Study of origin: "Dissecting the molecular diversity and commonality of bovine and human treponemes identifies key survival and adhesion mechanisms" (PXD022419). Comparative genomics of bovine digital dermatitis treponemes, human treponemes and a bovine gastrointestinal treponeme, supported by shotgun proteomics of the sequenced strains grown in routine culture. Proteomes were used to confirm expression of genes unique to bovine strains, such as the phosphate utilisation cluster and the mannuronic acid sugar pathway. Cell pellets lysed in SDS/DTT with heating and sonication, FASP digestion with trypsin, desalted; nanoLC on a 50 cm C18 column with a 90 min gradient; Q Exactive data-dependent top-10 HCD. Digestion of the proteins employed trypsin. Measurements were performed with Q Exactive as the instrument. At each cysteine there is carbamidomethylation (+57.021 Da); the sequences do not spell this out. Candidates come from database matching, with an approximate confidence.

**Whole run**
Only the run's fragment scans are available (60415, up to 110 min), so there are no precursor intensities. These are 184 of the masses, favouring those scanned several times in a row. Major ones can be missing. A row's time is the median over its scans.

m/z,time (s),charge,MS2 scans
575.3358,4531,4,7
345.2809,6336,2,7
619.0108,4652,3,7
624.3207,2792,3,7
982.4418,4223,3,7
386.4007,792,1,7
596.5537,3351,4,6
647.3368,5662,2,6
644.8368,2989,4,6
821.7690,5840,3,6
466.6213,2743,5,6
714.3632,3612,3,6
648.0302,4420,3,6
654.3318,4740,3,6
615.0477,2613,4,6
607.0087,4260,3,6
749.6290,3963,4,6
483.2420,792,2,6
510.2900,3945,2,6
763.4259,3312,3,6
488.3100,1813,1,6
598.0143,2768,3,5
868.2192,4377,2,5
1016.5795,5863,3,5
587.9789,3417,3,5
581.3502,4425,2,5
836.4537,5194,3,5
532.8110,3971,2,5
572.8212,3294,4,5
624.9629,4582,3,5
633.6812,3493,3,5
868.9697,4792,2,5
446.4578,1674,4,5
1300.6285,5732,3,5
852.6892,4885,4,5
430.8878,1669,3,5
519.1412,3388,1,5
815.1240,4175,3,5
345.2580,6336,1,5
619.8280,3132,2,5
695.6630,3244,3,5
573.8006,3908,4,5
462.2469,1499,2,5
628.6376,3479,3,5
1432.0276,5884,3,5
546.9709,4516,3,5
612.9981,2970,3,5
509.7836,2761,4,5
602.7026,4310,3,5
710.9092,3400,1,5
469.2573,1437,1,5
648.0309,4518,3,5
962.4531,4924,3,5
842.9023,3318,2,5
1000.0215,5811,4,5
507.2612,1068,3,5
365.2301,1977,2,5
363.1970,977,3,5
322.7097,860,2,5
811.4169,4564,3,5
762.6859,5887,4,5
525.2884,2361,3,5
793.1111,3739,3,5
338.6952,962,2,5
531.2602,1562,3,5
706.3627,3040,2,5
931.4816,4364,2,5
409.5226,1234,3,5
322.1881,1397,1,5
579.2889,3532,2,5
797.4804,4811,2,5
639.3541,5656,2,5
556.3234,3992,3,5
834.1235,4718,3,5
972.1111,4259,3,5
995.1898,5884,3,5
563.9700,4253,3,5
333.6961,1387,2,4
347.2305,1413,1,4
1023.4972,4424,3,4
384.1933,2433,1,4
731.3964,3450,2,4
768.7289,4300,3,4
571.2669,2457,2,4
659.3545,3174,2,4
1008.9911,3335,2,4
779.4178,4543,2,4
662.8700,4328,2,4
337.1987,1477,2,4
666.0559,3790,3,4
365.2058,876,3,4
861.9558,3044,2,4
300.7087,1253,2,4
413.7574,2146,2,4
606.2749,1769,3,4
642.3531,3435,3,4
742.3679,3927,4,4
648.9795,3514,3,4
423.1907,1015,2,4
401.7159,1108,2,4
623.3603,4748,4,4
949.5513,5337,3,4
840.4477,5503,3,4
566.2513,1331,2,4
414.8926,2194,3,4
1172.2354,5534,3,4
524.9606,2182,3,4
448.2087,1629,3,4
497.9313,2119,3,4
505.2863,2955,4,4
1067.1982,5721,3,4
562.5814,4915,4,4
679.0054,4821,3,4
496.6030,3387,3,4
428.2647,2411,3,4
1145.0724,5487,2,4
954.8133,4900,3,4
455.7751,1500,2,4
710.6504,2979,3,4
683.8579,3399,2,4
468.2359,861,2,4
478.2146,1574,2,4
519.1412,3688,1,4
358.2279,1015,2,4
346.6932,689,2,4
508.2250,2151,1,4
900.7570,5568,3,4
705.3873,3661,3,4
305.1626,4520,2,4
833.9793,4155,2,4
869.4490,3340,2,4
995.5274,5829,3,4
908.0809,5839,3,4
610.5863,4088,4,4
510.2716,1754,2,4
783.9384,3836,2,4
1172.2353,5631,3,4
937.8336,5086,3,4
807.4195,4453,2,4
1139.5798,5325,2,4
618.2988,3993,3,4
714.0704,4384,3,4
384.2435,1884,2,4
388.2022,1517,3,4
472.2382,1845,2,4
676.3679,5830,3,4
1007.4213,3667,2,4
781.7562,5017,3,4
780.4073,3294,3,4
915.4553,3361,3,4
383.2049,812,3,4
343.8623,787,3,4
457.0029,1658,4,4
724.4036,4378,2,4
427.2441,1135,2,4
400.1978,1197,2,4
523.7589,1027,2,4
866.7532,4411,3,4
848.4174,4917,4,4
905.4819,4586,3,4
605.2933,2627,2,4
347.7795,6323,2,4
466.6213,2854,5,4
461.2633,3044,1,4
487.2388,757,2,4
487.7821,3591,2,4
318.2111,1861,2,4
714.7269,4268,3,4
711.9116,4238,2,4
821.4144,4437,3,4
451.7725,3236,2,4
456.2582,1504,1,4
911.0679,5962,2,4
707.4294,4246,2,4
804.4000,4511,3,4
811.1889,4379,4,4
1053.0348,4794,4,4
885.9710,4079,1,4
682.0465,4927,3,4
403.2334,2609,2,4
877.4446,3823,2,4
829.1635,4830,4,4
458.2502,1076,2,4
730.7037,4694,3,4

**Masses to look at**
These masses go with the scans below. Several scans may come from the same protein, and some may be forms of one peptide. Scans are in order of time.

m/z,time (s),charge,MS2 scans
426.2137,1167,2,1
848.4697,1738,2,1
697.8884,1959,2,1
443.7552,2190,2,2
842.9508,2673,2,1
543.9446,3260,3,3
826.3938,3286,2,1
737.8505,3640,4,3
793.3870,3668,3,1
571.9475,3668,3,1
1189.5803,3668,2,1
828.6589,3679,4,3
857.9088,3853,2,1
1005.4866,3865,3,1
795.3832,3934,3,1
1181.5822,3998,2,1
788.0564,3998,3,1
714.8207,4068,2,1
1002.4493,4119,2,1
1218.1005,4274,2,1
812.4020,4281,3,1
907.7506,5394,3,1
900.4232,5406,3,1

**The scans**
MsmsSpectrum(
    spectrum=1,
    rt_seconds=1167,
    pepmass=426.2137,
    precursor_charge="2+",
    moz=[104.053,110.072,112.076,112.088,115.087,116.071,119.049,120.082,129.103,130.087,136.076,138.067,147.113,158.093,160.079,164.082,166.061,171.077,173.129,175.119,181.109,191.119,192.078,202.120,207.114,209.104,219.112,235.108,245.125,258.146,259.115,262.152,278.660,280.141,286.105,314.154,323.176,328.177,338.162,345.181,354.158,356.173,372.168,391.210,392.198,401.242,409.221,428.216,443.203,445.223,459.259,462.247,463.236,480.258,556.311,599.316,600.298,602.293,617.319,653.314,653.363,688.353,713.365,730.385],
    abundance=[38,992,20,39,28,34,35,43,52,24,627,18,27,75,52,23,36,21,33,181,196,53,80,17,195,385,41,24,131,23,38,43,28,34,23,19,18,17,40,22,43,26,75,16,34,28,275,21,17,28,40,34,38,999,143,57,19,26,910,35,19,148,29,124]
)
Candidate peptides:
1. YAHAFSR	firm
Protein: Solute-binding protein family 5 domain-containing protein (TPHV1_70020, A0A0B7GZT4, Treponema phagedenis)
Fragment assignments: y_1+ = 175.12; y_2+ = 262.15; y_3+ = 409.22; y_4+ = 480.26; y_5+ = 617.32; y_6+ = 688.35; b_2+ = 235.11; b_3+ = 372.17; b_4+ = 443.20; y_1-NH3+ = 158.09; y_2-NH3+ = 245.13; y_3-H2O+ = 391.21; y_3-NH3+ = 392.20; y_4-H2O+ = 462.25; y_4-NH3+ = 463.24; b_3-H2O+ = 354.16; a_2+ = 207.11; internal-AH-CO = 181.11; internal-AF-CO = 191.12; internal-AH = 209.10; internal-AF = 219.11; internal-AHA = 280.14; internal-HAF = 356.17; immonium H = 110.07; immonium R-NH3 = 112.09; immonium F = 120.08; immonium Y = 136.08

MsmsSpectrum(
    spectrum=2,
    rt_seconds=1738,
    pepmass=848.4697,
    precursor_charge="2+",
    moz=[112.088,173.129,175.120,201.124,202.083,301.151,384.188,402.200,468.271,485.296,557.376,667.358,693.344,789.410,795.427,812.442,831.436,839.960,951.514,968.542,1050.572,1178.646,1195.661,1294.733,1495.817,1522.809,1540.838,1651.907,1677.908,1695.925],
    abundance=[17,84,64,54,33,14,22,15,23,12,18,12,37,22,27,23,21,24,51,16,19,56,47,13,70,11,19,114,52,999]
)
Candidate peptides:
1. TVSNVGAVGVQAGAPGRR	good
Protein: Solute-binding protein family 5 domain-containing protein (TPHV1_70020, A0A0B7GZT4, Treponema phagedenis)
Fragment assignments: y_1+ = 175.12; y_4+ = 485.30; y_8+ = 812.44; y_10+ = 968.54; y_13+ = 1195.66; y_14+ = 1294.73; y_16+ = 1495.82; b_2+ = 201.12; b_4+ = 402.20; y_4-NH3+ = 468.27; y_7-NH3+ = 667.36; y_8-NH3+ = 795.43; y_10-NH3+ = 951.51; y_11-NH3+ = 1050.57; y_13-NH3+ = 1178.65; b_4-H2O+ = 384.19; a_2+ = 173.13; p-NH3++ = 839.96; p+ = 1695.93; internal-VSN = 301.15; immonium R-NH3 = 112.09

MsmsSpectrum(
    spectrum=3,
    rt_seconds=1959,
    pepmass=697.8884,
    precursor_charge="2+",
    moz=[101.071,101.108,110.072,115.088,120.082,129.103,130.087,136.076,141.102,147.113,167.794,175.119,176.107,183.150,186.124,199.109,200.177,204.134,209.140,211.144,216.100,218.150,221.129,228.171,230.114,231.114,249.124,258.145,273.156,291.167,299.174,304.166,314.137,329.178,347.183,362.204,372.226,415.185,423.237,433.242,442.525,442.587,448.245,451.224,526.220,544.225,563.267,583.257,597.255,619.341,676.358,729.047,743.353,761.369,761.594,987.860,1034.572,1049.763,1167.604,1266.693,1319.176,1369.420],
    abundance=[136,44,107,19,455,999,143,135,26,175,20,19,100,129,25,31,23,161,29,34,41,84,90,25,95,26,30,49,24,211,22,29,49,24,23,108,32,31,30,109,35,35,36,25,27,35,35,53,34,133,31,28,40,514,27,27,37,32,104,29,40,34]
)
Candidate peptides:
1. KVGSGFTVSVAASGK	firm
Protein: Solute-binding protein family 5 domain-containing protein (TPHV1_70020, A0A0B7GZT4, Treponema phagedenis)
Fragment assignments: y_1+ = 147.11; y_2+ = 204.13; y_3+ = 291.17; y_4+ = 362.20; y_5+ = 433.24; y_7+ = 619.34; y_13+ = 1167.60; b_2+ = 228.17; b_4+ = 372.23; y_1-H2O+ = 129.10; y_1-NH3+ = 130.09; y_2-H2O+ = 186.12; y_3-H2O+ = 273.16; b_2-NH3+ = 211.14; a_1+ = 101.11; a_2+ = 200.18; internal-ASG = 216.10; internal-AAS = 230.11; internal-SVA = 258.15; immonium F = 120.08

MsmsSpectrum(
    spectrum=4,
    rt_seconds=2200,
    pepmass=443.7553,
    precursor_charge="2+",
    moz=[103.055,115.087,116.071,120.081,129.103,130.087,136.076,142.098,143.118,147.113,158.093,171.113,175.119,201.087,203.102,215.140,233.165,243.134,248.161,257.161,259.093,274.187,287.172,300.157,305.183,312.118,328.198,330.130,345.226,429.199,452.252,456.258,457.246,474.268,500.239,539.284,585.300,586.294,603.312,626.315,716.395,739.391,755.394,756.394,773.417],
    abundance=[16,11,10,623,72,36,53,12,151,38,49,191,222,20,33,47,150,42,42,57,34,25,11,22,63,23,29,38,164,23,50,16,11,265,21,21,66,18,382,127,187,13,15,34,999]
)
Candidate peptides:
1. IGLEEAVR	firm
Protein: Solute-binding protein family 5 domain-containing protein (TPHV1_70020, A0A0B7GZT4, Treponema phagedenis)
Fragment assignments: y_1+ = 175.12; y_2+ = 274.19; y_3+ = 345.23; y_4+ = 474.27; y_5+ = 603.31; y_6+ = 716.40; y_7+ = 773.42; b_2+ = 171.11; y_1-NH3+ = 158.09; y_2-NH3+ = 257.16; y_3-NH3+ = 328.20; y_4-H2O+ = 456.26; y_4-NH3+ = 457.25; y_5-H2O+ = 585.30; y_7-NH3+ = 756.39; a_2+ = 143.12; internal-EA = 201.09; internal-LE-CO = 215.14; internal-LE = 243.13; internal-EE = 259.09; internal-GLE = 300.16; internal-EEA-H2O = 312.12; internal-EEA = 330.13; internal-GLEE = 429.20
Likely interfering peptide: FISSFGTK (2+), giving y_1+ = 147.11; y_2+ = 248.16; y_3+ = 305.18; y_4+ = 452.25; y_5+ = 539.28; y_6+ = 626.32

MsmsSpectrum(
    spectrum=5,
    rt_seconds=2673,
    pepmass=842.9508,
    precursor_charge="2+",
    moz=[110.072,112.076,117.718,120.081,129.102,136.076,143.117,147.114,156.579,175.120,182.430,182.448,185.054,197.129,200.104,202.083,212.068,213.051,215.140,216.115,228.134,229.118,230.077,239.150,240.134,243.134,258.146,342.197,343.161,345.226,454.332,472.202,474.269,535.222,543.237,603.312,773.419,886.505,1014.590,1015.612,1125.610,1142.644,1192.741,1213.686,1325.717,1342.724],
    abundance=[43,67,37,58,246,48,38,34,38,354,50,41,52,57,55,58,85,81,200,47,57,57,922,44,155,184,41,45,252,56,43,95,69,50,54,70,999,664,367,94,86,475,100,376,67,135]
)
Against scan 4, the neutral mass is about 798.39 Da heavier. Recurring here: scan 4's y_1+, y_3+, y_4+, y_5+ and y_7+.
Candidate peptides:
1. DNLEAQKIGLEEAVR	firm
Protein: Solute-binding protein family 5 domain-containing protein (TPHV1_70020, A0A0B7GZT4, Treponema phagedenis)
Fragment assignments: y_1+ = 175.12; y_3+ = 345.23; y_4+ = 474.27; y_5+ = 603.31; y_7+ = 773.42; y_8+ = 886.51; y_9+ = 1014.59; y_10+ = 1142.64; y_11+ = 1213.69; y_12+ = 1342.72; b_2+ = 230.08; b_3+ = 343.16; b_4+ = 472.20; b_5+ = 543.24; y_10-NH3+ = 1125.61; y_12-NH3+ = 1325.72; b_2-H2O+ = 212.07; b_2-NH3+ = 213.05; a_2+ = 202.08; internal-AQ = 200.10; internal-LE-CO = 215.14; internal-NL = 228.13; internal-LE = 243.13

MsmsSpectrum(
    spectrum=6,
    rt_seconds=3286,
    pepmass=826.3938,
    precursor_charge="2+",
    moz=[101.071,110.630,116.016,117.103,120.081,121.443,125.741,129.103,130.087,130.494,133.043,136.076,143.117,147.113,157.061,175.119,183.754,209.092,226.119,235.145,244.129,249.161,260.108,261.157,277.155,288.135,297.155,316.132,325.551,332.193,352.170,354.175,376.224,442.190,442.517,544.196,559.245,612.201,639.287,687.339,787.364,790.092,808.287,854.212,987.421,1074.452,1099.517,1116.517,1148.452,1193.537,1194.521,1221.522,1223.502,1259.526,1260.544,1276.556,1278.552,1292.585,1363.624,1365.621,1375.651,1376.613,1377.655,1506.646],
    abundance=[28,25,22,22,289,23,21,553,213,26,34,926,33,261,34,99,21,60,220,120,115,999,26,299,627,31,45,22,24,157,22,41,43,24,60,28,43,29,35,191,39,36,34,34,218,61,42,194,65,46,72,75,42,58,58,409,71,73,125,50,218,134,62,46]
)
Candidate peptides:
1. IYVCSNLDSFVANK and a sodium ion in place of a proton (+21.982 Da), position not fixed by the fragments	good
Protein: Solute-binding protein family 5 domain-containing protein (TPHV1_70020, A0A0B7GZT4, Treponema phagedenis)
Fragment assignments: y_1+ = 147.11; y_2+ = 261.16; y_3+ = 332.19; y_11+ = 1276.56; b_2+ = 277.16; b_3+ = 376.22; b_8+ = 987.42; b_9+ = 1074.45; b_10+ = 1221.52; y_1-H2O+ = 129.10; y_1-NH3+ = 130.09; y_2-NH3+ = 244.13; y_10-NH3+ = 1099.52; y_11-NH3+ = 1259.53; a_2+ = 249.16; a_10+ = 1193.54; internal-VC = 260.11; immonium F = 120.08; immonium C(cam) = 133.04; immonium Y = 136.08

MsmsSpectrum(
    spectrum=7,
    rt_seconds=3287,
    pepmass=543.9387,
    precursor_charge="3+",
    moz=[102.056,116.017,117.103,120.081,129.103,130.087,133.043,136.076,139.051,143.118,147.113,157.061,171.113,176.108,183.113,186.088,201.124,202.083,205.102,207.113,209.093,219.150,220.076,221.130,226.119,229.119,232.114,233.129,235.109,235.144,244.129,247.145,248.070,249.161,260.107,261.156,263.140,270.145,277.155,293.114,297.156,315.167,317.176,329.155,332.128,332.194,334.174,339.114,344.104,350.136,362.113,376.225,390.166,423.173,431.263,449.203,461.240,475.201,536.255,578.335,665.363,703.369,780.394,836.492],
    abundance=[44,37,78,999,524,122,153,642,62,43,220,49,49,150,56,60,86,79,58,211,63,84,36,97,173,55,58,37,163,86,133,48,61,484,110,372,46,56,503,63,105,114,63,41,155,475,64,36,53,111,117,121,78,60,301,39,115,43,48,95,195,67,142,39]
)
Against scan 6, the neutral mass is about 21.98 Da lighter. Recurring here: scan 6's b_2+, b_3+, y_1+, y_2+ and y_3+.
Candidate peptides:
1. IYVCSNLDSFVANK	firm
Protein: Solute-binding protein family 5 domain-containing protein (TPHV1_70020, A0A0B7GZT4, Treponema phagedenis)
Fragment assignments: y_1+ = 147.11; y_2+ = 261.16; y_3+ = 332.19; y_4+ = 431.26; y_5+ = 578.34; y_6+ = 665.36; y_7+ = 780.39; b_2+ = 277.16; b_3+ = 376.23; b_4+ = 536.26; y_1-H2O+ = 129.10; y_1-NH3+ = 130.09; y_2-NH3+ = 244.13; y_3-NH3+ = 315.17; a_2+ = 249.16; internal-VA-CO = 143.12; internal-VA = 171.11; internal-AN = 186.09; internal-LD-CO = 201.12; internal-SN = 202.08; internal-SF-CO = 207.11; internal-FV-CO = 219.15; internal-CS-CO = 220.08; internal-LD = 229.12; internal-VC-CO = 232.11; internal-SF = 235.11; internal-YV-CO = 235.14; internal-FV = 247.15; internal-CS = 248.07; internal-VC = 260.11; internal-YV = 263.14; internal-DSF-H2O = 332.13; internal-SFV = 334.17; internal-CSN-H2O = 344.10; internal-DSF = 350.14; internal-CSN = 362.11; internal-YVC = 423.17; internal-DSFV = 449.20; internal-CSNL = 475.20; immonium F = 120.08; immonium C(cam) = 133.04; immonium Y = 136.08

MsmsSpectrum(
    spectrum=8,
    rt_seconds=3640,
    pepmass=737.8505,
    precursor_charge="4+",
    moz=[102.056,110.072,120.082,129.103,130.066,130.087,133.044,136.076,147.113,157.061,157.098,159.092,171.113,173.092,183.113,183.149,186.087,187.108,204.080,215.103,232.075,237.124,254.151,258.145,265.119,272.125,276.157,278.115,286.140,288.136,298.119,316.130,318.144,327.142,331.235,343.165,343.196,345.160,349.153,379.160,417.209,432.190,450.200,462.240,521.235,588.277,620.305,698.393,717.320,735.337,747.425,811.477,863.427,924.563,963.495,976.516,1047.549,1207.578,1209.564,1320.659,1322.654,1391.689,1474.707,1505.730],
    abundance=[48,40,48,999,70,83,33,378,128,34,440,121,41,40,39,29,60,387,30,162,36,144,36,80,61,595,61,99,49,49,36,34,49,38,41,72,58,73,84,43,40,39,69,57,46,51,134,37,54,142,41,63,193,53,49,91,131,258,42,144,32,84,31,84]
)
Candidate peptides:
1. EWAIKDGDDDKYYDSALSESTLDALK	tentative
Protein: Solute-binding protein family 5 domain-containing protein (TPHV1_70020, A0A0B7GZT4, Treponema phagedenis), if the peptide is right
Fragment assignments: y_1+ = 147.11; y_3+ = 331.24; y_7+ = 747.43; y_9+ = 963.50; b_2+ = 316.13; y_1-H2O+ = 129.10; y_1-NH3+ = 130.09; b_2-H2O+ = 298.12; a_1+ = 102.06; a_2+ = 288.14; immonium Y = 136.08; immonium W = 159.09

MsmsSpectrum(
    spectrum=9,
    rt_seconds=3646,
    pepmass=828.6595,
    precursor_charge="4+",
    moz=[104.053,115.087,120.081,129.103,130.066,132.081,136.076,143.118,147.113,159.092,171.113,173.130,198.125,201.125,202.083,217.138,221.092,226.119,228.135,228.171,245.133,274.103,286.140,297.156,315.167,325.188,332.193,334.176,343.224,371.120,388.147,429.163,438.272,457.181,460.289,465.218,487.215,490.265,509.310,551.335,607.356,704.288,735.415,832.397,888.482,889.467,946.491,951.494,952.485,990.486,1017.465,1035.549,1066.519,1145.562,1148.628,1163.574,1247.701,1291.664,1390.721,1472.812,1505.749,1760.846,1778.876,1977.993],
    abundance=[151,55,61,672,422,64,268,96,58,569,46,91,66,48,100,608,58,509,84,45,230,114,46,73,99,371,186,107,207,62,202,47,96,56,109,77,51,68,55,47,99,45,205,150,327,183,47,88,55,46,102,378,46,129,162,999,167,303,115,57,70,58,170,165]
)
Candidate peptides:
1. MLYGLGDGLNNWSINSADVKPDTDGAFKGQK	good
Protein: Solute-binding protein family 5 domain-containing protein (TPHV1_70020, A0A0B7GZT4, Treponema phagedenis)
Fragment assignments: y_1+ = 147.11; y_3+ = 332.19; y_4+ = 460.29; y_5+ = 607.36; y_7+ = 735.42; y_9+ = 951.49; y_10+ = 1066.52; y_11+ = 1163.57; y_12+ = 1291.66; y_13+ = 1390.72; y_14+ = 1505.75; y_19+ = 1977.99; b_2+ = 245.13; b_4+ = 465.22; y_1-H2O+ = 129.10; y_3-NH3+ = 315.17; y_11-H2O+ = 1145.56; y_17-NH3+ = 1760.85; b_10-NH3+ = 1017.47; a_2+ = 217.14; internal-GL-CO = 143.12; internal-GL = 171.11; internal-SI-CO = 173.13; internal-SI = 201.13; internal-NS = 202.08; internal-YG = 221.09; internal-LN = 228.14; internal-VK = 228.17; internal-SAD = 274.10; internal-LGD = 286.14; internal-LYG = 334.18; internal-NSAD = 388.15; internal-PDTD = 429.16; immonium M = 104.05; immonium F = 120.08; immonium Y = 136.08; immonium W = 159.09
Likely interfering peptide: ALPQVIFPSTINATGK (2+), giving y_5+ = 490.27; b_5+ = 509.31; y_9+ = 888.48; y_10+ = 1035.55; y_11+ = 1148.63; y_12+ = 1247.70; y_14+ = 1472.81

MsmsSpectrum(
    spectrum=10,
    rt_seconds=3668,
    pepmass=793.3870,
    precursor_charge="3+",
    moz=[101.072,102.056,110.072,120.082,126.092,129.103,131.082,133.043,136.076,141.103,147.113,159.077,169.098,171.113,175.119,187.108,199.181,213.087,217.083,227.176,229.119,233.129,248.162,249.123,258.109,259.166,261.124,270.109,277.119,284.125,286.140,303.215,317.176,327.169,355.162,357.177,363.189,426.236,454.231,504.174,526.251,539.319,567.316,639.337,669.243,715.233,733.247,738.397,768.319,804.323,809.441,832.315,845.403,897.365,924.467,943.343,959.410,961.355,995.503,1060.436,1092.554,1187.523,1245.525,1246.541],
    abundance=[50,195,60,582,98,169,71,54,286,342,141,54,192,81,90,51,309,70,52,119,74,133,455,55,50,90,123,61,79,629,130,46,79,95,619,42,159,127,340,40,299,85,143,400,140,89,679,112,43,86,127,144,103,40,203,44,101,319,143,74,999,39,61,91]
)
Candidate peptides:
1. LLPDGSM[Oxidation]GGDVEVPADAVLYDTK	firm
Protein: Solute-binding protein family 5 domain-containing protein (TPHV1_70020, A0A0B7GZT4, Treponema phagedenis)
Fragment assignments: y_1+ = 147.11; y_2+ = 248.16; y_3+ = 363.19; y_4+ = 526.25; y_5+ = 639.34; y_6+ = 738.40; y_7+ = 809.44; y_8+ = 924.47; y_9+ = 995.50; y_10+ = 1092.55; b_2+ = 227.18; b_10+ = 959.41; b_12+ = 1187.52; y_1-H2O+ = 129.10; y_8-NH3++ = 454.23; a_2+ = 199.18; internal-ADA = 258.11; internal-PDG = 270.11; internal-PAD = 284.13; internal-DAV = 286.14; internal-PADA = 355.16; internal-ADAV = 357.18; internal-PDGSM[Oxidation] = 504.17; internal-PADAVL = 567.32; immonium E = 102.06; immonium Y = 136.08

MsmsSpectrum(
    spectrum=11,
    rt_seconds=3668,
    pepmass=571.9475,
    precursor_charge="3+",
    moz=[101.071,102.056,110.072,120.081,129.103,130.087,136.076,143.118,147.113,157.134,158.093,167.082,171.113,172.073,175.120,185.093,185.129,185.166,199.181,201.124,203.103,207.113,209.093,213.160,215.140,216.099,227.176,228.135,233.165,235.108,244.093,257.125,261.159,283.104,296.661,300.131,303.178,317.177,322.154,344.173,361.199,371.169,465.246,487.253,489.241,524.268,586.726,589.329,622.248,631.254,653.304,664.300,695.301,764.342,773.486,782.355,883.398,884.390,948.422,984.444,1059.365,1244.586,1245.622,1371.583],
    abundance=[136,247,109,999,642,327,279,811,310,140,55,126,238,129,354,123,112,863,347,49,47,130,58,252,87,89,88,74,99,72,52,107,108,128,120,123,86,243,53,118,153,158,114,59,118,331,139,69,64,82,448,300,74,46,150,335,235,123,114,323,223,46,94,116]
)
Candidate peptides:
1. GLNGQFLTTEEYWR	firm
Protein: Solute-binding protein family 5 domain-containing protein (TPHV1_70020, A0A0B7GZT4, Treponema phagedenis)
Fragment assignments: y_1+ = 175.12; y_2+ = 361.20; y_3+ = 524.27; y_4+ = 653.30; y_5+ = 782.36; y_6+ = 883.40; y_7+ = 984.44; y_9+ = 1244.59; b_2+ = 171.11; y_1-NH3+ = 158.09; y_2-NH3+ = 344.17; y_5-H2O+ = 764.34; a_2+ = 143.12; internal-NGQ = 300.13; immonium Q = 101.07; immonium E = 102.06; immonium F = 120.08; immonium Y = 136.08

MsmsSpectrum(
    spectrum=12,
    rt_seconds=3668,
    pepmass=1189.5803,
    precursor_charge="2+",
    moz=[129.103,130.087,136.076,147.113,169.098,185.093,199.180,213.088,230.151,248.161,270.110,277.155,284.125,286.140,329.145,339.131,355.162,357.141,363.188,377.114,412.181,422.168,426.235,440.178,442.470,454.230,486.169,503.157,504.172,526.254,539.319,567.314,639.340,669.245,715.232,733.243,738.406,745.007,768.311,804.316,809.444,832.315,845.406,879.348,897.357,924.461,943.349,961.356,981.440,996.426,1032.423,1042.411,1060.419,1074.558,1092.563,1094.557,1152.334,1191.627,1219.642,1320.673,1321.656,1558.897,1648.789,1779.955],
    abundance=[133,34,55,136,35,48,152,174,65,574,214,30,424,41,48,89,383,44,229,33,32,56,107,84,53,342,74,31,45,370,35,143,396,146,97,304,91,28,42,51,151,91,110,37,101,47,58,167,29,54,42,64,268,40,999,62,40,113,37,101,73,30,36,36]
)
The same neutral mass as scan 10, at another charge and at about the same time. The peaks in common include that scan's y_2+, y_3+, y_4+, y_5+, y_6+, y_7+, y_8+ and y_10+.
Candidate peptides:
1. LLPDGSM[Oxidation]GGDVEVPADAVLYDTK	firm
Protein: Solute-binding protein family 5 domain-containing protein (TPHV1_70020, A0A0B7GZT4, Treponema phagedenis)
Fragment assignments: y_1+ = 147.11; y_2+ = 248.16; y_3+ = 363.19; y_4+ = 526.25; y_5+ = 639.34; y_6+ = 738.41; y_7+ = 809.44; y_8+ = 924.46; y_10+ = 1092.56; y_11+ = 1191.63; y_12+ = 1320.67; y_1-H2O+ = 129.10; y_1-NH3+ = 130.09; y_2-H2O+ = 230.15; y_10-H2O+ = 1074.56; a_2+ = 199.18; internal-PA = 169.10; internal-PD-CO = 185.09; internal-PD = 213.09; internal-PDG = 270.11; internal-LY = 277.16; internal-PAD = 284.13; internal-DAV = 286.14; internal-GGDV = 329.15; internal-PADA = 355.16; internal-PDGS = 357.14; internal-M[Oxidation]GGD = 377.11; internal-PADAV = 454.23; internal-PADAVL = 567.31; immonium Y = 136.08

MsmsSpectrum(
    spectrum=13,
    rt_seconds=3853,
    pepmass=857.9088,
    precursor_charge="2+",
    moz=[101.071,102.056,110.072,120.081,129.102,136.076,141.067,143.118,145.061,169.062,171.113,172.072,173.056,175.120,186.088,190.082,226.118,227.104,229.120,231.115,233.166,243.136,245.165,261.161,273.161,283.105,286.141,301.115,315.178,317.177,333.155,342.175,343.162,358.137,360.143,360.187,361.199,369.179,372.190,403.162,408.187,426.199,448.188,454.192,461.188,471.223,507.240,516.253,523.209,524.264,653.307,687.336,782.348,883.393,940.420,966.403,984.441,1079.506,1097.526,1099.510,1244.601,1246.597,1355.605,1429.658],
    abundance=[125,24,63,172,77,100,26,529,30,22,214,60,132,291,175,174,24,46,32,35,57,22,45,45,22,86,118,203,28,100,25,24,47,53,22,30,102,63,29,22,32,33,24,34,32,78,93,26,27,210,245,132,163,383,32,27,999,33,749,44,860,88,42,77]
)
Compared with scan 11, the neutral mass is about 0.98 Da heavier. Recurring here: scan 11's y_1+, y_2+, y_3+, y_4+, y_5+, y_6+, y_7+ and y_9+.
Candidate peptides:
1. GLN[Deamidated]GQFLTTEEYWR	firm
Protein: Solute-binding protein family 5 domain-containing protein (TPHV1_70020, A0A0B7GZT4, Treponema phagedenis)
Fragment assignments: y_1+ = 175.12; y_2+ = 361.20; y_3+ = 524.26; y_4+ = 653.31; y_5+ = 782.35; y_6+ = 883.39; y_7+ = 984.44; y_8+ = 1097.53; y_9+ = 1244.60; b_2+ = 171.11; b_3+ = 286.14; b_4+ = 343.16; b_5+ = 471.22; y_3-NH3+ = 507.24; y_8-H2O+ = 1079.51; b_5-NH3+ = 454.19; a_2+ = 143.12; internal-N[Deamidated]G-CO = 145.06; internal-N[Deamidated]G = 173.06; internal-GQ = 186.09; internal-LN[Deamidated] = 229.12; internal-FL-CO = 233.17; internal-FL = 261.16; internal-N[Deamidated]GQ = 301.12; internal-GQF = 333.16; internal-TEE = 360.14; internal-TTEE = 461.19; internal-TEEY = 523.21; immonium Q = 101.07; immonium E = 102.06; immonium F = 120.08; immonium Y = 136.08

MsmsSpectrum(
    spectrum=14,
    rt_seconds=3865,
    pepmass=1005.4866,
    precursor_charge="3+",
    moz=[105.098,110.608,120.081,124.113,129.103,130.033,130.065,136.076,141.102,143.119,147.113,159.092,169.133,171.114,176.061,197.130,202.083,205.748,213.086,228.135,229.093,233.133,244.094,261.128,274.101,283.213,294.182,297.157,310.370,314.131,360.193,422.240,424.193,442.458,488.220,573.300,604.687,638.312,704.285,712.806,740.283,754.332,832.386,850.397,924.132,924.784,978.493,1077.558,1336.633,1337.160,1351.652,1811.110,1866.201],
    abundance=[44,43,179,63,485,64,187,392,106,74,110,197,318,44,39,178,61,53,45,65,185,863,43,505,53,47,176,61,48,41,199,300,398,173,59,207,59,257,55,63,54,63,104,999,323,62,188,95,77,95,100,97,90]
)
Candidate peptides:
1. M[Oxidation]LYGLGDGLNNWSINSADVKPDTDGAFK	good
Protein: Solute-binding protein family 5 domain-containing protein (TPHV1_70020, A0A0B7GZT4, Treponema phagedenis)
Fragment assignments: y_1+ = 147.11; y_2+ = 294.18; y_4+ = 422.24; y_6+ = 638.31; y_8+ = 850.40; y_9+ = 978.49; y_10+ = 1077.56; b_2+ = 261.13; b_3+ = 424.19; y_1-H2O+ = 129.10; y_8-H2O+ = 832.39; b_2-CH4SO+ = 197.13; b_3-CH4SO+ = 360.19; a_2+ = 233.13; internal-GL-CO = 143.12; internal-GL = 171.11; internal-NS = 202.08; internal-PD = 213.09; internal-LN = 228.14; internal-NN = 229.09; internal-DGA = 244.09; immonium F = 120.08; immonium Y = 136.08; immonium W = 159.09

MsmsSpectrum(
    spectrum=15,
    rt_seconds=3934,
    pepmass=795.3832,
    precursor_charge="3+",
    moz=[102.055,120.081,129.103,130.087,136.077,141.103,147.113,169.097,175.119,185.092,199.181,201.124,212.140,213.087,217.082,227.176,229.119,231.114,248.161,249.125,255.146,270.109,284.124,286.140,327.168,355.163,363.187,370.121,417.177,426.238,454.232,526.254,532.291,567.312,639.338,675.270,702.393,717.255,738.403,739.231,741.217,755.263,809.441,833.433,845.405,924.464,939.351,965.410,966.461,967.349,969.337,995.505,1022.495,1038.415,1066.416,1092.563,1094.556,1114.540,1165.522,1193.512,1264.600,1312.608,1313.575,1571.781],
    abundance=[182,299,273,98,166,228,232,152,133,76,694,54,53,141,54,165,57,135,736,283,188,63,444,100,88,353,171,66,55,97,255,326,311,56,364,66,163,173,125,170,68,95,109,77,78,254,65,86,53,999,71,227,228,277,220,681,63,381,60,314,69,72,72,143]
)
Relative to scan 12, this peptide measures about 5.98 Da heavier. The peaks in common include scan 12's y_2+, y_3+, y_4+, y_5+, y_6+, y_7+, y_8+ and y_10+.
Candidate peptides:
1. LLPDGSMGGDVEVPADAVLYDTK plus a sodium ion in place of a proton (+21.982 Da), site not determined	good
Protein: Solute-binding protein family 5 domain-containing protein (TPHV1_70020, A0A0B7GZT4, Treponema phagedenis)
Fragment assignments: y_1+ = 147.11; y_2+ = 248.16; y_3+ = 363.19; y_4+ = 526.25; y_5+ = 639.34; y_6+ = 738.40; y_7+ = 809.44; y_8+ = 924.46; y_9+ = 995.51; y_10+ = 1092.56; b_2+ = 227.18; b_10+ = 965.41; b_12+ = 1193.51; y_1-H2O+ = 129.10; y_1-NH3+ = 130.09; y_8-NH3++ = 454.23; a_2+ = 199.18; a_12+ = 1165.52; internal-PAD = 284.12; internal-DAV = 286.14; internal-PADA = 355.16; internal-PADAVL = 567.31; immonium E = 102.06; immonium Y = 136.08

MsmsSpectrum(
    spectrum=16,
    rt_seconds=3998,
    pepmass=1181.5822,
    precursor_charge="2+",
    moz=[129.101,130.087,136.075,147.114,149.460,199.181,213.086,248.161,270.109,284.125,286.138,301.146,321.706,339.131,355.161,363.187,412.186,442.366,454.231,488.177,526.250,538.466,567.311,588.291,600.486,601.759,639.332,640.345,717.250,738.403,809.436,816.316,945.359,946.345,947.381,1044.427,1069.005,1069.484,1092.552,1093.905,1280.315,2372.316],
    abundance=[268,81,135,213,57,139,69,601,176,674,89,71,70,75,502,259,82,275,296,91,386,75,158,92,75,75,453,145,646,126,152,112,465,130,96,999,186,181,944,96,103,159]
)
Relative to scan 10, this peptide measures about 15.99 Da lighter. Shared peaks include scan 10's y_1+, y_2+, y_3+, y_4+, y_5+, y_6+, y_7+ and y_10+.
Candidate peptides:
1. LLPDGSMGGDVEVPADAVLYDTK	good
Protein: Solute-binding protein family 5 domain-containing protein (TPHV1_70020, A0A0B7GZT4, Treponema phagedenis)
Fragment assignments: y_1+ = 147.11; y_2+ = 248.16; y_3+ = 363.19; y_4+ = 526.25; y_5+ = 639.33; y_6+ = 738.40; y_7+ = 809.44; y_10+ = 1092.55; y_1-H2O+ = 129.10; y_1-NH3+ = 130.09; a_2+ = 199.18; internal-PDG = 270.11; internal-PAD = 284.13; internal-DAV = 286.14; internal-PADA = 355.16; internal-PADAV = 454.23; internal-PADAVL = 567.31; immonium Y = 136.08

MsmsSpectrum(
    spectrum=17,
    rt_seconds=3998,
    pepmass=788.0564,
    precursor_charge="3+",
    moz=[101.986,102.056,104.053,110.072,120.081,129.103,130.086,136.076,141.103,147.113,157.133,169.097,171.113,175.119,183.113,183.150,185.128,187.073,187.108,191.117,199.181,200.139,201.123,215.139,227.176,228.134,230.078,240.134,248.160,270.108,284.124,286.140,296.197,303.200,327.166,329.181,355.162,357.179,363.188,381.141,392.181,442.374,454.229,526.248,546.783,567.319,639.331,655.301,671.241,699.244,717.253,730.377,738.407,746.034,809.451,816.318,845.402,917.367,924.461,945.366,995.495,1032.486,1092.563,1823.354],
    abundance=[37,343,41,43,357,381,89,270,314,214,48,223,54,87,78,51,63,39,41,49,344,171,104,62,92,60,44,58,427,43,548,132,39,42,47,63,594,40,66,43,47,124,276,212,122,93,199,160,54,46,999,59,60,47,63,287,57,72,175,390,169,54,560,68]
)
The same neutral mass as scan 16, at another charge and at about the same time. Recurring here: scan 16's y_1+, y_2+, y_3+, y_4+, y_5+, y_6+, y_7+ and y_10+.
Candidate peptides:
1. LLPDGSMGGDVEVPADAVLYDTK	firm
Protein: Solute-binding protein family 5 domain-containing protein (TPHV1_70020, A0A0B7GZT4, Treponema phagedenis)
Fragment assignments: y_1+ = 147.11; y_2+ = 248.16; y_3+ = 363.19; y_4+ = 526.25; y_5+ = 639.33; y_6+ = 738.41; y_7+ = 809.45; y_8+ = 924.46; y_9+ = 995.50; y_10+ = 1092.56; y_10++ = 546.78; b_2+ = 227.18; y_1-H2O+ = 129.10; y_1-NH3+ = 130.09; y_8-NH3++ = 454.23; a_2+ = 199.18; internal-GGD = 230.08; internal-PDG = 270.11; internal-PAD = 284.12; internal-DAV = 286.14; internal-PADA = 355.16; internal-ADAV = 357.18; internal-LYD = 392.18; immonium E = 102.06; immonium M = 104.05; immonium Y = 136.08

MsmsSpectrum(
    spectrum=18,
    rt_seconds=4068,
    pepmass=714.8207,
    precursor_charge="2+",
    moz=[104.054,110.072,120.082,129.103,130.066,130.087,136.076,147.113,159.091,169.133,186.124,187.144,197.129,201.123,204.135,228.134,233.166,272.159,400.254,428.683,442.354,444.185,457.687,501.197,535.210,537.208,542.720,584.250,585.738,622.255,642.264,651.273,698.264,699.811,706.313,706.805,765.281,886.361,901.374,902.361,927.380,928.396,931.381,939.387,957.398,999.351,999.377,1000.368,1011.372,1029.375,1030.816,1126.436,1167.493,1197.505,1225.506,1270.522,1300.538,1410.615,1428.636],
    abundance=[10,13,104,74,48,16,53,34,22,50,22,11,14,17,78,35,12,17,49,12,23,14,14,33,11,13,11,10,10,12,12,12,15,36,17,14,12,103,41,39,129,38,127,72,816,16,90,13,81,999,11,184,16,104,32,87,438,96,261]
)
Candidate peptides: none found

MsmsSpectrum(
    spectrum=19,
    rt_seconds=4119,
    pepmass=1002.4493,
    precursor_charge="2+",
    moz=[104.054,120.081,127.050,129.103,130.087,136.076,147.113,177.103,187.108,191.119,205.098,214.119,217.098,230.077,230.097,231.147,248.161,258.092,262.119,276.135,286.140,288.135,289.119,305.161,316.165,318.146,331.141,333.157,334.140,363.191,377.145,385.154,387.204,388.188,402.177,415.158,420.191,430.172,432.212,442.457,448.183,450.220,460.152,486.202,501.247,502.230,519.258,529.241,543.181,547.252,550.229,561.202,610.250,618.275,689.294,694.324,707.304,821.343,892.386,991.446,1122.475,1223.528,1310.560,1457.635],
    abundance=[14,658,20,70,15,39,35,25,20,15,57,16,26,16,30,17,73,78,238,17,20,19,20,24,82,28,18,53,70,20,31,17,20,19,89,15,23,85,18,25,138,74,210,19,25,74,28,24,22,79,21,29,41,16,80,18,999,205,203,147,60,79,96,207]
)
Candidate peptides:
1. GGFADVFSTMVANPCSDTK	firm
Protein: Solute-binding protein family 5 domain-containing protein (TPHV1_70020, A0A0B7GZT4, Treponema phagedenis)
Fragment assignments: y_1+ = 147.11; y_2+ = 248.16; y_3+ = 363.19; y_4+ = 450.22; y_5+ = 610.25; y_6+ = 707.30; y_7+ = 821.34; y_8+ = 892.39; y_9+ = 991.45; y_11+ = 1223.53; y_12+ = 1310.56; y_13+ = 1457.64; b_3+ = 262.12; b_4+ = 333.16; b_5+ = 448.18; b_6+ = 547.25; b_7+ = 694.32; y_1-H2O+ = 129.10; y_1-NH3+ = 130.09; y_4-H2O+ = 432.21; y_6-H2O+ = 689.29; b_5-H2O+ = 430.17; b_6-H2O+ = 529.24; a_4+ = 305.16; a_5+ = 420.19; a_6+ = 519.26; internal-GF-CO = 177.10; internal-GF = 205.10; internal-PC-CO = 230.10; internal-PC = 258.09; internal-GFA = 276.14; internal-ADV = 286.14; internal-FAD = 334.14; internal-PCSD = 460.15; internal-PCSDT = 561.20; immonium M = 104.05; immonium F = 120.08

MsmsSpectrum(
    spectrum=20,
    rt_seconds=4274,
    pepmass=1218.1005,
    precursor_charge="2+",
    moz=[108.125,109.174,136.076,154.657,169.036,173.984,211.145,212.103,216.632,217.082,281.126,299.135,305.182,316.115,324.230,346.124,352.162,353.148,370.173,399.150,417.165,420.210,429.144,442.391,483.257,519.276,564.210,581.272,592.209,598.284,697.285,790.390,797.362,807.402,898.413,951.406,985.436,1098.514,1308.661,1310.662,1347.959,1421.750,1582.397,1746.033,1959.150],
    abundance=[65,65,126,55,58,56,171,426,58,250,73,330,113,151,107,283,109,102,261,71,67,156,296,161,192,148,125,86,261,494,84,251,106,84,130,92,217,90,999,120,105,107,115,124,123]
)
Candidate peptides:
1. TDEAPNSAIDIPLLSTYDVDSAK	firm
Protein: Solute-binding protein family 5 domain-containing protein (TPHV1_70020, A0A0B7GZT4, Treponema phagedenis)
Fragment assignments: y_3+ = 305.18; y_4+ = 420.21; y_5+ = 519.28; y_7+ = 797.36; y_8+ = 898.41; y_9+ = 985.44; y_10+ = 1098.51; y_12+ = 1308.66; y_13+ = 1421.75; b_2+ = 217.08; b_3+ = 346.12; b_4+ = 417.17; b_4-H2O+ = 399.15; b_7-H2O+ = 697.29; internal-PNS-H2O = 281.13; internal-PNS = 299.14; internal-DEA = 316.12; internal-IPL = 324.23; internal-APNS = 370.17; internal-PNSAI = 483.26; internal-PNSAID = 598.28; immonium Y = 136.08

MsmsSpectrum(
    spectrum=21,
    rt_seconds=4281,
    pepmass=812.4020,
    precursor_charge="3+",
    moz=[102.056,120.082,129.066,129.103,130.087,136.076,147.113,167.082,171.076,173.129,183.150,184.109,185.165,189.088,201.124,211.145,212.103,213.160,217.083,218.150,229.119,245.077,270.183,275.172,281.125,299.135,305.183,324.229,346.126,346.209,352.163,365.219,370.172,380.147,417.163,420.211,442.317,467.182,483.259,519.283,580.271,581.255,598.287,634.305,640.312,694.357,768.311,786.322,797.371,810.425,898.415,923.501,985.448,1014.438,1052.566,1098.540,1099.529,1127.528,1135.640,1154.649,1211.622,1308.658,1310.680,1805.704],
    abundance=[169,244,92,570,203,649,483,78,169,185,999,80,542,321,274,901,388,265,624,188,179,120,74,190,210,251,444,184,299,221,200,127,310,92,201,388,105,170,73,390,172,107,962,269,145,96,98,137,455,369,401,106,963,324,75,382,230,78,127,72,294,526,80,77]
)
The same neutral mass as scan 20, in a different charge state and at about the same time. Shared peaks include that scan's b_4+, y_3+, y_4+, y_5+, y_7+, y_8+, y_9+ and y_12+.
Candidate peptides:
1. TDEAPNSAIDIPLLSTYDVDSAK	firm
Protein: Solute-binding protein family 5 domain-containing protein (TPHV1_70020, A0A0B7GZT4, Treponema phagedenis)
Fragment assignments: y_1+ = 147.11; y_2+ = 218.15; y_3+ = 305.18; y_4+ = 420.21; y_5+ = 519.28; y_6+ = 634.31; y_7+ = 797.37; y_8+ = 898.42; y_9+ = 985.45; y_10+ = 1098.54; y_11+ = 1211.62; y_12+ = 1308.66; b_2+ = 217.08; b_3+ = 346.13; b_4+ = 417.16; b_8+ = 786.32; b_10+ = 1014.44; b_11+ = 1127.53; y_1-H2O+ = 129.10; y_1-NH3+ = 130.09; y_2-NH3+ = 201.12; b_8-H2O+ = 768.31; a_2+ = 189.09; a_11+ = 1099.53; internal-IP-CO = 183.15; internal-PN-CO = 184.11; internal-IP = 211.15; internal-PN = 212.10; internal-ID = 229.12; internal-DE = 245.08; internal-PNS-H2O = 281.13; internal-PNS = 299.14; internal-IPL = 324.23; internal-APNS = 370.17; internal-TYD = 380.15; internal-STYD = 467.18; internal-PNSAI = 483.26; internal-PNSAID = 598.29; immonium E = 102.06; immonium Y = 136.08
Likely interfering peptide: IVGDLKPSEITVEELGLYMAGAK (3+), giving b_2+ = 213.16; b_3+ = 270.18; y_3+ = 275.17; y_4+ = 346.21; y_6+ = 640.31; y_8+ = 810.43; y_9+ = 923.50

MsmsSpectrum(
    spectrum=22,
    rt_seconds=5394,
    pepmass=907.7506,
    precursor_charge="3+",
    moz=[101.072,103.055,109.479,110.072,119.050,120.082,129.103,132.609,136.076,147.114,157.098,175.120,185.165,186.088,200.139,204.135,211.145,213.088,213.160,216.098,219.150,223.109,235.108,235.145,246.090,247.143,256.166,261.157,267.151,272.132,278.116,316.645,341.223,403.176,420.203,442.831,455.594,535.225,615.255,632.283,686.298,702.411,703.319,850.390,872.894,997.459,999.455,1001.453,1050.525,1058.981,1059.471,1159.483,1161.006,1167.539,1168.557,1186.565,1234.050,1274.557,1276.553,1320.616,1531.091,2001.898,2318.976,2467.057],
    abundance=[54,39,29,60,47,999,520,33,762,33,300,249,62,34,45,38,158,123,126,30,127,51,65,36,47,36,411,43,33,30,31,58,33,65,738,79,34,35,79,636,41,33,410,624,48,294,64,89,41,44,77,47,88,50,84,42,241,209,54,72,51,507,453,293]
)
Candidate peptides: unknown

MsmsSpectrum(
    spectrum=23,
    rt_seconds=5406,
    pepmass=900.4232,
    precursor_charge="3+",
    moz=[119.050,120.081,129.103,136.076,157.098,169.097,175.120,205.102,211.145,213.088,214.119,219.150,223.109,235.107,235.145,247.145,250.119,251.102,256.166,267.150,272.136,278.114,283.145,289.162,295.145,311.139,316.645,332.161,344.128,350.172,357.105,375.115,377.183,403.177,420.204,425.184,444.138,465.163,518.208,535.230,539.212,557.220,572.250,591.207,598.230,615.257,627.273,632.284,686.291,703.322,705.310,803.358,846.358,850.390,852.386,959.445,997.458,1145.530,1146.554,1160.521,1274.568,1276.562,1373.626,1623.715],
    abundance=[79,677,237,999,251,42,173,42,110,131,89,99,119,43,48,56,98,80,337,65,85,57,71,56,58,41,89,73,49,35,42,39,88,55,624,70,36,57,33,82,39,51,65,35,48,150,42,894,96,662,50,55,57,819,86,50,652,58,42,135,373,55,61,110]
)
Candidate peptides:
1. GVVFSDDGSIVSYVNYFFAPDMNR	firm
Protein: Solute-binding protein family 5 domain-containing protein (TPHV1_70020, A0A0B7GZT4, Treponema phagedenis)
Fragment assignments: y_1+ = 175.12; y_2+ = 289.16; y_3+ = 420.20; y_4+ = 535.23; y_5+ = 632.28; y_5++ = 316.65; y_6+ = 703.32; y_7+ = 850.39; y_8+ = 997.46; y_9+ = 1160.52; y_10+ = 1274.57; y_11+ = 1373.63; b_2+ = 157.10; b_3+ = 256.17; y_2-NH3+ = 272.14; y_3-NH3+ = 403.18; y_4-NH3+ = 518.21; y_5-NH3+ = 615.26; y_6-NH3+ = 686.29; y_9-NH3++ = 572.25; y_13-H2O++ = 803.36; b_9-H2O+ = 846.36; b_10-H2O+ = 959.45; a_2+ = 129.10; internal-AP = 169.10; internal-PD = 213.09; internal-VN = 214.12; internal-VF-CO = 219.15; internal-SY-CO = 223.11; internal-FS = 235.11; internal-VF = 247.15; internal-NY-CO = 250.12; internal-SY = 251.10; internal-FF-CO = 267.15; internal-NY = 278.11; internal-YF-CO = 283.15; internal-FF = 295.15; internal-YF = 311.14; internal-VSY-H2O = 332.16; internal-PDM = 344.13; internal-VSY = 350.17; internal-SDDG = 375.12; internal-YVN = 377.18; internal-NYF = 425.18; internal-FSDD = 465.16; immonium F = 120.08; immonium Y = 136.08

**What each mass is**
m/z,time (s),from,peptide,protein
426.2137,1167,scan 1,YAHAFSR,Solute-binding protein family 5 domain-containing protein (A0A0B7GZT4)
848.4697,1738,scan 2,TVSNVGAVGVQAGAPGRR,Solute-binding protein family 5 domain-containing protein (A0A0B7GZT4)
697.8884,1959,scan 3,KVGSGFTVSVAASGK,Solute-binding protein family 5 domain-containing protein (A0A0B7GZT4)
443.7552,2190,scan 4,IGLEEAVR,Solute-binding protein family 5 domain-containing protein (A0A0B7GZT4)
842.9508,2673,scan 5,DNLEAQKIGLEEAVR,Solute-binding protein family 5 domain-containing protein (A0A0B7GZT4)
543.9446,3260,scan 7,IYVCSNLDSFVANK,Solute-binding protein family 5 domain-containing protein (A0A0B7GZT4)
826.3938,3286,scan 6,IYVCSNLDSFVANK with a sodium ion in place of a proton (+21.982 Da) (unlocalised),Solute-binding protein family 5 domain-containing protein (A0A0B7GZT4)
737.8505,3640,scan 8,EWAIKDGDDDKYYDSALSESTLDALK (uncertain),"Solute-binding protein family 5 domain-containing protein (A0A0B7GZT4), if the peptide is right"
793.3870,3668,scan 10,LLPDGSM[Oxidation]GGDVEVPADAVLYDTK,Solute-binding protein family 5 domain-containing protein (A0A0B7GZT4)
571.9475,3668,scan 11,GLNGQFLTTEEYWR,Solute-binding protein family 5 domain-containing protein (A0A0B7GZT4)
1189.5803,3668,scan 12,LLPDGSM[Oxidation]GGDVEVPADAVLYDTK,Solute-binding protein family 5 domain-containing protein (A0A0B7GZT4)
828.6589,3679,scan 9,MLYGLGDGLNNWSINSADVKPDTDGAFKGQK,Solute-binding protein family 5 domain-containing protein (A0A0B7GZT4)
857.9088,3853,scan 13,GLN[Deamidated]GQFLTTEEYWR,Solute-binding protein family 5 domain-containing protein (A0A0B7GZT4)
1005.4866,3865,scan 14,M[Oxidation]LYGLGDGLNNWSINSADVKPDTDGAFK,Solute-binding protein family 5 domain-containing protein (A0A0B7GZT4)
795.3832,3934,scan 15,LLPDGSMGGDVEVPADAVLYDTK + a sodium ion in place of a proton (+21.982 Da) (site open),Solute-binding protein family 5 domain-containing protein (A0A0B7GZT4)
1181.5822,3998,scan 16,LLPDGSMGGDVEVPADAVLYDTK,Solute-binding protein family 5 domain-containing protein (A0A0B7GZT4)
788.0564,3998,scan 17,LLPDGSMGGDVEVPADAVLYDTK,Solute-binding protein family 5 domain-containing protein (A0A0B7GZT4)
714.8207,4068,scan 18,unknown,-
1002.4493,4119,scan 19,GGFADVFSTMVANPCSDTK,Solute-binding protein family 5 domain-containing protein (A0A0B7GZT4)
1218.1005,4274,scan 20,TDEAPNSAIDIPLLSTYDVDSAK,Solute-binding protein family 5 domain-containing protein (A0A0B7GZT4)
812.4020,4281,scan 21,TDEAPNSAIDIPLLSTYDVDSAK,Solute-binding protein family 5 domain-containing protein (A0A0B7GZT4)
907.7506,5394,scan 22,unknown,-
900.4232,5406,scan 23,GVVFSDDGSIVSYVNYFFAPDMNR,Solute-binding protein family 5 domain-containing protein (A0A0B7GZT4)

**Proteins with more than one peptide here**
- Scans 1, 2, 3, 4, 5, 6, 7, 9, 10, 11, 12, 13, 14, 15, 16, 17, 19, 20, 21 and 23: 13 peptides of Solute-binding protein family 5 domain-containing protein (TPHV1_70020, A0A0B7GZT4, Treponema phagedenis). These scans cover residues 332-374, 381-411, 435-476, 481-503, 509-523, 543-549 and 579-620 of its 860 residues. Scan 8 may belong here too.